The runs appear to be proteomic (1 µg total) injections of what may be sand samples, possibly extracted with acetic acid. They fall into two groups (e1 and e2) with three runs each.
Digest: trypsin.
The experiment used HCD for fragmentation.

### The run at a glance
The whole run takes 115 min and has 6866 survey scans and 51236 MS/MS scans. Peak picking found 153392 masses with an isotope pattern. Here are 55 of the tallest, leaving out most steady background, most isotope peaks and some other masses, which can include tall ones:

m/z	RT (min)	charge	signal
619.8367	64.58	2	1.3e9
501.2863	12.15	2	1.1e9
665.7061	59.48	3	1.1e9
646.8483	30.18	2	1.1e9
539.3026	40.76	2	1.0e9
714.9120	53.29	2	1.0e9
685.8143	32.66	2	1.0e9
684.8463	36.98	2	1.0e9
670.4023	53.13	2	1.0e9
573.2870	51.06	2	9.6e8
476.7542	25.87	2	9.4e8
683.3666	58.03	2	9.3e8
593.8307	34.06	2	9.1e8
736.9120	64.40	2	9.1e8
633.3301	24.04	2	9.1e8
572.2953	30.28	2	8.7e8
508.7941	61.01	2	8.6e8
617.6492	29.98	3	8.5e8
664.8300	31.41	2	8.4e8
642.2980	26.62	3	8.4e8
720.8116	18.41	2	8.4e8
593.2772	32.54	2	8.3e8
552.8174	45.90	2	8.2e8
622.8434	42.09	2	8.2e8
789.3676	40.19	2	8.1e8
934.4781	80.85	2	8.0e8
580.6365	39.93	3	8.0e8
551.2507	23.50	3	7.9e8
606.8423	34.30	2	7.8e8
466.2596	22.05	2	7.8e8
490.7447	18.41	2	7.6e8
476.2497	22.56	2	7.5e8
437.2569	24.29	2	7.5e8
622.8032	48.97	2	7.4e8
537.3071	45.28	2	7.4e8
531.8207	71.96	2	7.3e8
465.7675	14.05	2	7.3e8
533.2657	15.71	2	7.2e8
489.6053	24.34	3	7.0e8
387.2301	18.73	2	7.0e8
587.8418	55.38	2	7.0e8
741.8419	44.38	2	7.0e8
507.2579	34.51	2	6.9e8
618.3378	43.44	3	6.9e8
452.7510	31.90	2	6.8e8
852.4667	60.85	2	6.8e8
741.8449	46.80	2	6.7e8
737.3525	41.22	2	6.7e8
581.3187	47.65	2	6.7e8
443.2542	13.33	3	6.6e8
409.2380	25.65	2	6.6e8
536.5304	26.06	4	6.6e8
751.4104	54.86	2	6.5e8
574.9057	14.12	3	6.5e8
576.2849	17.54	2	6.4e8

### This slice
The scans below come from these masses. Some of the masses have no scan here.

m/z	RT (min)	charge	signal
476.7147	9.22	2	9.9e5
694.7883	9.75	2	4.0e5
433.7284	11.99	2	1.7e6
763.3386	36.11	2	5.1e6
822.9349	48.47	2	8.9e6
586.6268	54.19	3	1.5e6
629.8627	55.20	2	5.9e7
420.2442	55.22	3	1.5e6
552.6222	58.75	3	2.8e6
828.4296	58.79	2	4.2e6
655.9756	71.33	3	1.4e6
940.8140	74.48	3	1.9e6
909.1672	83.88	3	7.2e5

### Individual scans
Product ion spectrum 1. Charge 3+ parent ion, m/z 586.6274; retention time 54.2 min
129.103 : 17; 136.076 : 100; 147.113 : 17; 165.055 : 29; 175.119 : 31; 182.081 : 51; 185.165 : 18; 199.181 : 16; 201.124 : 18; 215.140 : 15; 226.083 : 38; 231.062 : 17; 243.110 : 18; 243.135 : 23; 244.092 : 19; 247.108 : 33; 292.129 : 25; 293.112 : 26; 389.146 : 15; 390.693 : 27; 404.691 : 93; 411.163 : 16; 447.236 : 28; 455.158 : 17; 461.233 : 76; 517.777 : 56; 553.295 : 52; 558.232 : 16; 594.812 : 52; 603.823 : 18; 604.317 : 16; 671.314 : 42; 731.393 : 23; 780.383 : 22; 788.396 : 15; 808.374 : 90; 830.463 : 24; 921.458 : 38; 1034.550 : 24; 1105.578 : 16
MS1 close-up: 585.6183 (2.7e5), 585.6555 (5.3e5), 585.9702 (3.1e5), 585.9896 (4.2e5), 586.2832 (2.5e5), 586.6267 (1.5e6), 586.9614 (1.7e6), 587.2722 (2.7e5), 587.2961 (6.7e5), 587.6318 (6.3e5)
Peak annotations: 182.081 [y1+] | 411.163 [b4+] | 558.232 [b5+] | 671.314 [b6+] | 808.374 [b7+] | 404.691 [b7++] | 921.458 [b8+] | 461.233 [b8++] | 1034.550 [b9+] | 517.777 [b9++] | 1105.578 [b10+] | 553.295 [b10++] | 603.823 [b11++] | 292.129 [y2-H2O+] | 293.112 [y2-NH3+] | 594.812 [b11-H2O++] | 780.383 [b14-NH3++] | 243.110 [int(QN)] | 136.076 [Imm-Y]
Top candidate: DGTHFLHILATQNQY, probability 99%

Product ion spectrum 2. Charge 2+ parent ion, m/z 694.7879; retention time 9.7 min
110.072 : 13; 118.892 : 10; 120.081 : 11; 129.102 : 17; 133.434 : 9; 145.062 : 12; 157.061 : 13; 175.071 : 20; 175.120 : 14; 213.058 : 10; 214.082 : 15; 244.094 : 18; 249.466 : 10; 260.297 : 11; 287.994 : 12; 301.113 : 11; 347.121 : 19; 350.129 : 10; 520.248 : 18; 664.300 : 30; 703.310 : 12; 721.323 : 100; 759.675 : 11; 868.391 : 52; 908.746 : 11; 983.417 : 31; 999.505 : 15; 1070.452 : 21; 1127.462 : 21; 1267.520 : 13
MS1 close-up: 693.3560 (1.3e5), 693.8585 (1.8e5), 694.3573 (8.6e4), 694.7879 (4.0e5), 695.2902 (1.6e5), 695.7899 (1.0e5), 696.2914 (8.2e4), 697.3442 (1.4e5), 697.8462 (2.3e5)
Peak annotations: 175.120 [y1+] | 520.248 [y6+] | 664.300 [y8+] | 721.323 [y9+] | 868.391 [y10+] | 983.417 [y11+] | 1070.452 [y12+] | 1127.462 [y13+] | 175.071 [b2+] | 703.310 [y9-H2O+] | 157.061 [b2-H2O+] | 244.094 [b3-H2O+] | 301.113 [b4-H2O+] | 145.062 [int(SG)] | 347.121 [int(SGSD)] | 120.081 [Imm-F]
Top candidate: SSSGSDFGGSSGGGSR, probability 99%

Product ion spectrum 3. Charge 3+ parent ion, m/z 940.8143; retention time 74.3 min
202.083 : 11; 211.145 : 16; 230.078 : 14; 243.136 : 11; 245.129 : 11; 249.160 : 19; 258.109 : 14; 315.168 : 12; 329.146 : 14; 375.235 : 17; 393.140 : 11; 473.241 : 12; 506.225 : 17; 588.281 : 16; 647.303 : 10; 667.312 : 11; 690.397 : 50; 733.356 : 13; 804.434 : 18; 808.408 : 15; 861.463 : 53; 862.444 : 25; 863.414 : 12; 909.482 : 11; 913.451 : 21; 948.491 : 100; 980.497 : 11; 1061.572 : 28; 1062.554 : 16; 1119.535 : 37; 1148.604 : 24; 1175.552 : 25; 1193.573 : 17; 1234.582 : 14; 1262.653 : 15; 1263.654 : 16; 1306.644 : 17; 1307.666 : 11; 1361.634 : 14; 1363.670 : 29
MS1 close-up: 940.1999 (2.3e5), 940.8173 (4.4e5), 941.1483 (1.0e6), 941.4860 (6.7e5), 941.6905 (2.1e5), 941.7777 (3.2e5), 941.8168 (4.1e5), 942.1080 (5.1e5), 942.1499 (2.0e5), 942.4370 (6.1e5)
Peak annotations: 375.235 [y3+] | 690.397 [y6+] | 804.434 [y7+] | 861.463 [y8+] | 948.491 [y9+] | 1061.572 [y10+] | 1148.604 [y11+] | 1262.653 [y12+] | 506.225 [b4+] | 733.356 [b6+] | 249.160 [a2+] | 202.083 [int(NS)] | 211.145 [int(PL)] | 230.078 [int(ND)] | 245.129 [int(PF)] | 258.109 [int(QE)] | 315.168 [int(LNS)] | 329.146 [int(NDV)] | 393.140 [int(YND)] | 1263.654 [y12+ iso1]
Top candidate: LYNDVQEPLLNSATNSLSGNPFASLR, probability 90%

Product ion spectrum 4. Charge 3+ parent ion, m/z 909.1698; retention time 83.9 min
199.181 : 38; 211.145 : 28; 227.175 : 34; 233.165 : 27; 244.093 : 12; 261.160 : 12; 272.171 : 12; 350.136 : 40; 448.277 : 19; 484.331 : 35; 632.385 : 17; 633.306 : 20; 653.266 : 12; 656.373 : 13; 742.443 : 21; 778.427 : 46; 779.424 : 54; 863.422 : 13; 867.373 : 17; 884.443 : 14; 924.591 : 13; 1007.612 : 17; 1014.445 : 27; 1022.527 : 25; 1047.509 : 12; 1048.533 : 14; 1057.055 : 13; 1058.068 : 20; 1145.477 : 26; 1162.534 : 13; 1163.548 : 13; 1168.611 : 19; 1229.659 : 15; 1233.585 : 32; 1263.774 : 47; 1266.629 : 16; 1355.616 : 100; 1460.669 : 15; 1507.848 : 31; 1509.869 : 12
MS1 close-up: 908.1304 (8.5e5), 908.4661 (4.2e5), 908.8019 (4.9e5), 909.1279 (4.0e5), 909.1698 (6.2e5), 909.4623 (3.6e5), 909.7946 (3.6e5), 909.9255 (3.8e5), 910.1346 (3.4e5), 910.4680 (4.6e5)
Peak annotations: 448.277 [y4+] | 924.591 [y8+] | 1263.774 [y11+] | 632.385 [y11++] | 1507.848 [y13+] | 1057.055 [y19++] | 227.175 [b2+] | 1048.533 [y19-NH3++] | 199.181 [a2+]
Top candidate: LLANSINSGSFIDEPELHLLISTLK as its M+1 isotope, probability 90%

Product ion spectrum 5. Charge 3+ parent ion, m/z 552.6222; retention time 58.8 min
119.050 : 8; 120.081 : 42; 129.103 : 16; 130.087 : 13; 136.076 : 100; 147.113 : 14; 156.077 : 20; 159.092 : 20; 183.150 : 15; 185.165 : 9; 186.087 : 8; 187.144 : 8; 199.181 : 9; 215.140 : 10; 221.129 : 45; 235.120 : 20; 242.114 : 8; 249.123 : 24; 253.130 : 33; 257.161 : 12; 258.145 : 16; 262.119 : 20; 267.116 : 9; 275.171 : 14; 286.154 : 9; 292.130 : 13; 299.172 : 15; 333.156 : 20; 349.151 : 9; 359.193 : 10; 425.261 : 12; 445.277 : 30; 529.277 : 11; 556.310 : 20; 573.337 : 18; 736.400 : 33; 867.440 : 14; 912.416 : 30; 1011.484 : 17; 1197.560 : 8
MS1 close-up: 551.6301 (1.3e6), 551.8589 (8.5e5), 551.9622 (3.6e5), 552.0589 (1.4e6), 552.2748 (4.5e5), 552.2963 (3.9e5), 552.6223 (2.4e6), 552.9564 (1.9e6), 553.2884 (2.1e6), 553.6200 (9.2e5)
Peak annotations: 147.113 [y1+] | 275.171 [y2+] | 445.277 [y4+] | 573.337 [y5+] | 736.400 [y6+] | 867.440 [y7+] | 262.119 [b2+] | 333.156 [b3+] | 129.103 [y1-H2O+] | 130.087 [y1-NH3+] | 257.161 [y2-H2O+] | 258.145 [y2-NH3+] | 556.310 [y5-NH3+] | 529.277 [b5-H2O+] | 186.087 [int(NA)] | 187.144 [int(LT-CO)] | 215.140 [int(LT)] | 292.130 [int(YQ)] | 299.172 [int(NAL)] | 349.151 [int(YQG)] | 120.081 [Imm-F] | 136.076 [Imm-Y]
Top candidate: FNALTLEMYQGIQK, probability 99%
Likely interfering peptide: TFLVWVNEEDHLR/3 at m/z 553.29, with 249.123 [b2+] | 425.261 [y3+] | 912.416 [y7+] | 1011.484 [y8+] | 1197.560 [y9+]

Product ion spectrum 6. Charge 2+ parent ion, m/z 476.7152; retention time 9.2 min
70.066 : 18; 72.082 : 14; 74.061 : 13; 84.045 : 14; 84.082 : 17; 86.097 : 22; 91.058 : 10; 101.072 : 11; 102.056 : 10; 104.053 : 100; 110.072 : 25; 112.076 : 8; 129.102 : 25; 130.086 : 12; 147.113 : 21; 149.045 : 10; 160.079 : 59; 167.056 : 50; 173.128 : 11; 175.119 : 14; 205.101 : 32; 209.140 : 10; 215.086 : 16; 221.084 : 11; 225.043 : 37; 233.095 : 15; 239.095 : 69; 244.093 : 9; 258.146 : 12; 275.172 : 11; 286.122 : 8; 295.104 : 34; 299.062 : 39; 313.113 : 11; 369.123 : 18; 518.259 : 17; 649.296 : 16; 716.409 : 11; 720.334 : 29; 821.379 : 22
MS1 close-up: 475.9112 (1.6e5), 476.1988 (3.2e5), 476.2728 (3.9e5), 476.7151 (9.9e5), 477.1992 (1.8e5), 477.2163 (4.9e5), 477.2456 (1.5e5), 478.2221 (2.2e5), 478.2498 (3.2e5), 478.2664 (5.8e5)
Peak annotations: 147.113 [y1+] | 275.172 [y2+] | 518.259 [y4+] | 649.296 [y5+] | 720.334 [y6+] | 821.379 [y7+] | 233.095 [b2+] | 129.102 [y1-H2O+] | 130.086 [y1-NH3+] | 258.146 [y2-NH3+] | 215.086 [b2-H2O+] | 286.122 [b3-H2O+] | 205.101 [a2+] | 74.061 [Imm-T] | 84.045 [Imm-E-H2O] | 84.082 [Imm-K-NH3] | 101.072 [Imm-Q] | 102.056 [Imm-E] | 104.053 [Imm-M]
Top candidate: MTAMNEQK, probability 99%

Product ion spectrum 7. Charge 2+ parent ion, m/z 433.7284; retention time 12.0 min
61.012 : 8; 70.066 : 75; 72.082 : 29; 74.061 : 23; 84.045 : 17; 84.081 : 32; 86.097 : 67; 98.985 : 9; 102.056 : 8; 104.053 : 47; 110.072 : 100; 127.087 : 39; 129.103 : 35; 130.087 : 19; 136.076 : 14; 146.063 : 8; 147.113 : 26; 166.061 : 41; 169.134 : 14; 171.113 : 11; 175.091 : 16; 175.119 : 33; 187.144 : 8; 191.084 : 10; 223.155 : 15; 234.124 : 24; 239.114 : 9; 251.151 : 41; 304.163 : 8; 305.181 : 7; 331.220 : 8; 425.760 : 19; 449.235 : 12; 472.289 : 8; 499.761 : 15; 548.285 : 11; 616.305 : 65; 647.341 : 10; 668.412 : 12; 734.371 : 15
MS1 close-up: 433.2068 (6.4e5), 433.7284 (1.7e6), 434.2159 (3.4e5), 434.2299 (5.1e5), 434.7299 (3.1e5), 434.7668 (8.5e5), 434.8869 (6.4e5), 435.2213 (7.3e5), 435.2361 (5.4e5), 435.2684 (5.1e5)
Peak annotations: nothing assigned
Top candidate: unidentified

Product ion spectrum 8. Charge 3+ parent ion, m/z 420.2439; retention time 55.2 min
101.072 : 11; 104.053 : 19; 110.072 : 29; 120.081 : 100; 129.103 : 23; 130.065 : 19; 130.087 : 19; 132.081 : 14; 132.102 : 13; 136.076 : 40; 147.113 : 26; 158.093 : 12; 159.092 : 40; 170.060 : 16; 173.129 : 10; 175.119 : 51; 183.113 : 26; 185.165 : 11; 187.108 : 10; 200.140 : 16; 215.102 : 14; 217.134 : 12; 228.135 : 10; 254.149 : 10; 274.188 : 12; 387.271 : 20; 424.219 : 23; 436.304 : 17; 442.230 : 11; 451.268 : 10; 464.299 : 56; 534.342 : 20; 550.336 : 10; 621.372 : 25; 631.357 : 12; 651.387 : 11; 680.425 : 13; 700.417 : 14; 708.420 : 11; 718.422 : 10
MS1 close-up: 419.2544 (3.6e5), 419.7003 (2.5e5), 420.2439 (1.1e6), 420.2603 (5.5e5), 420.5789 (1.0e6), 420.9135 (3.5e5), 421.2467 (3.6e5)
Peak annotations: 175.119 [y1+] | 274.188 [y2+] | 387.271 [y3+] | 534.342 [y4+] | 621.372 [y5+] | 718.422 [y6+] | 228.135 [b2+] | 442.230 [b4+] | 158.093 [y1-NH3+] | 700.417 [y6-H2O+] | 424.219 [b4-H2O+] | 101.072 [a1+] | 200.140 [a2+] | 187.108 [int(VD-CO)] | 215.102 [int(VD)] | 120.081 [Imm-F]
Top candidate: QVVDVPSFIVR, probability 99%

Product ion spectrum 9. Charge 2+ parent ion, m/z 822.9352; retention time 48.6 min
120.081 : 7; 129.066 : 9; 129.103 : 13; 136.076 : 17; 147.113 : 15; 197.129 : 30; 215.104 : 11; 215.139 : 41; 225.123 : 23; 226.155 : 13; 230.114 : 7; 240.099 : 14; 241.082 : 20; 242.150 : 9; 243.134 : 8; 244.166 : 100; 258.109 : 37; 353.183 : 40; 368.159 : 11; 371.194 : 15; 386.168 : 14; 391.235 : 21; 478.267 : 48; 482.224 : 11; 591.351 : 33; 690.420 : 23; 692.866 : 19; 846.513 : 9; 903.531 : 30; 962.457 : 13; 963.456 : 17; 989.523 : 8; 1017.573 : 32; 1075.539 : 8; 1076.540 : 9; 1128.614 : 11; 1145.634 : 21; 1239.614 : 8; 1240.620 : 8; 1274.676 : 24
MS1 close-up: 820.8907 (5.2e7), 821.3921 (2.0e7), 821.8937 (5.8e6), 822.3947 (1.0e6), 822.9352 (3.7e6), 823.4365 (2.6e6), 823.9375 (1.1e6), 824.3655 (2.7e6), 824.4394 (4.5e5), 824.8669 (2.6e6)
Peak annotations: 147.113 [y1+] | 244.166 [y2+] | 391.235 [y3+] | 478.267 [y4+] | 591.351 [y5+] | 690.420 [y6+] | 846.513 [y8+] | 903.531 [y9+] | 1017.573 [y10+] | 1145.634 [y11+] | 1274.676 [y12+] | 243.134 [b2+] | 371.194 [b3+] | 129.103 [y1-H2O+] | 226.155 [y2-H2O+] | 1128.614 [y11-NH3+] | 692.866 [y13-H2O++] | 225.123 [b2-H2O+] | 353.183 [b3-H2O+] | 482.224 [b4-H2O+] | 215.139 [a2+] | 230.114 [int(QE-CO)] | 240.099 [int(QE-H2O)] | 242.150 [int(IQ)] | 258.109 [int(QE)] | 368.159 [int(QEQ-H2O)] | 386.168 [int(QEQ)] | 120.081 [Imm-F]
Top candidate: EIQEQNGGVVISFPK, probability 99%

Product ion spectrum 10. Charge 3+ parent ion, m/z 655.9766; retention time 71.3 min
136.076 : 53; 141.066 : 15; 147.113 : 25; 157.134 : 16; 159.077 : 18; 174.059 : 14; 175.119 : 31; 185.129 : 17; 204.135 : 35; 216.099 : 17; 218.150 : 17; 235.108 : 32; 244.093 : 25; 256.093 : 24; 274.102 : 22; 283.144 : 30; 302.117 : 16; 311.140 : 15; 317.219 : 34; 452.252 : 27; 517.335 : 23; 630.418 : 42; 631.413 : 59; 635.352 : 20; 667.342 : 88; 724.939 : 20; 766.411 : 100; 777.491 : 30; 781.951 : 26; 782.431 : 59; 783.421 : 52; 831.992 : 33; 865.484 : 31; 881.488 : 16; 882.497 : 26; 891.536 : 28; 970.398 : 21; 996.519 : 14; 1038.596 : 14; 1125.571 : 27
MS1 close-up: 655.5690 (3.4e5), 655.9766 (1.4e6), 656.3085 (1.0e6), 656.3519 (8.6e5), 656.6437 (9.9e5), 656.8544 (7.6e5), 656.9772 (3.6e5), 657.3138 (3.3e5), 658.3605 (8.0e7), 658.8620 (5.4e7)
Peak annotations: 147.113 [y1+] | 218.150 [y2+] | 452.252 [y4+] | 667.342 [y6+] | 766.411 [y7+] | 865.484 [y8+] | 996.519 [y9+] | 1125.571 [y10+] | 311.140 [b2+] | 970.398 [b8+] | 283.144 [a2+] | 136.076 [Imm-Y]
Top candidate: YFVDQGMEMVVSQSFAK, probability 99%

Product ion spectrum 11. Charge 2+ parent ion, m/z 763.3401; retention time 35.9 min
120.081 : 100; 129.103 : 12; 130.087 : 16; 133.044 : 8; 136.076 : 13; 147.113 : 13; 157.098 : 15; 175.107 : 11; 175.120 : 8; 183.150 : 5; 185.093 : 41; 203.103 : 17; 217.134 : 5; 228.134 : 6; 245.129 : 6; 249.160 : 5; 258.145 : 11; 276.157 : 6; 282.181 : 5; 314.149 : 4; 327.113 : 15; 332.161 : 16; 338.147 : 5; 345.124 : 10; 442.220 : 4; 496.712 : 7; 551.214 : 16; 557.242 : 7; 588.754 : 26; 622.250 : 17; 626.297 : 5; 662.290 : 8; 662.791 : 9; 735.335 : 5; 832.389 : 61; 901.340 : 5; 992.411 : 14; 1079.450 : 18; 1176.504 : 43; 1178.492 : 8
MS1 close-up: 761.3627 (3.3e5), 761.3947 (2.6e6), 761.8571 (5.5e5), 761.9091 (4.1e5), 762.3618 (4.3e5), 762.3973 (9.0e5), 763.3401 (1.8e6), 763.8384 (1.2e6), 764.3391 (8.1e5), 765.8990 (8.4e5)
Peak annotations: 147.113 [y1+] | 276.157 [y2+] | 551.214 [y4+] | 622.250 [y5+] | 735.335 [y6+] | 832.389 [y7+] | 992.411 [y8+] | 496.712 [y8++] | 1079.450 [y9+] | 1176.504 [y10+] | 588.754 [y10++] | 662.290 [y11++] | 203.103 [b2+] | 129.103 [y1-H2O+] | 130.087 [y1-NH3+] | 258.145 [y2-H2O+] | 185.093 [b2-H2O+] | 332.161 [b3-H2O+] | 175.107 [a2+] | 217.134 [int(FP-CO)] | 245.129 [int(FP)] | 282.181 [int(PLA)] | 327.113 [int(PSC(cam)-H2O)] | 345.124 [int(PSC(cam))] | 557.242 [int(PLAC(cam)D)] | 626.297 [int(PSC(cam)PLA)] | 120.081 [Imm-F] | 133.044 [Imm-C(cam)] | 662.791 [y11++ iso1]
Top candidate: TTFPSC(cam)PLAC(cam)DEK, probability 99%

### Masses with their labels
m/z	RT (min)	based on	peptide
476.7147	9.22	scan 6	MTAMNEQK
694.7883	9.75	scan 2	SSSGSDFGGSSGGGSR
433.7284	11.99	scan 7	unlabelled
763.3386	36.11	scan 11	TTFPSC(cam)PLAC(cam)DEK
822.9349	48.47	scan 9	EIQEQNGGVVISFPK
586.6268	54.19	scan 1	DGTHFLHILATQNQY
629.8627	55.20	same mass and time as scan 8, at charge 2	QVVDVPSFIVR
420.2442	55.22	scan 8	QVVDVPSFIVR
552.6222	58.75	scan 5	FNALTLEMYQGIQK
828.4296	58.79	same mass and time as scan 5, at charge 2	FNALTLEMYQGIQK
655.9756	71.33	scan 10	YFVDQGMEMVVSQSFAK
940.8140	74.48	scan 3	LYNDVQEPLLNSATNSLSGNPFASLR
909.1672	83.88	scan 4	LLANSINSGSFIDEPELHLLISTLK as its M+1 isotope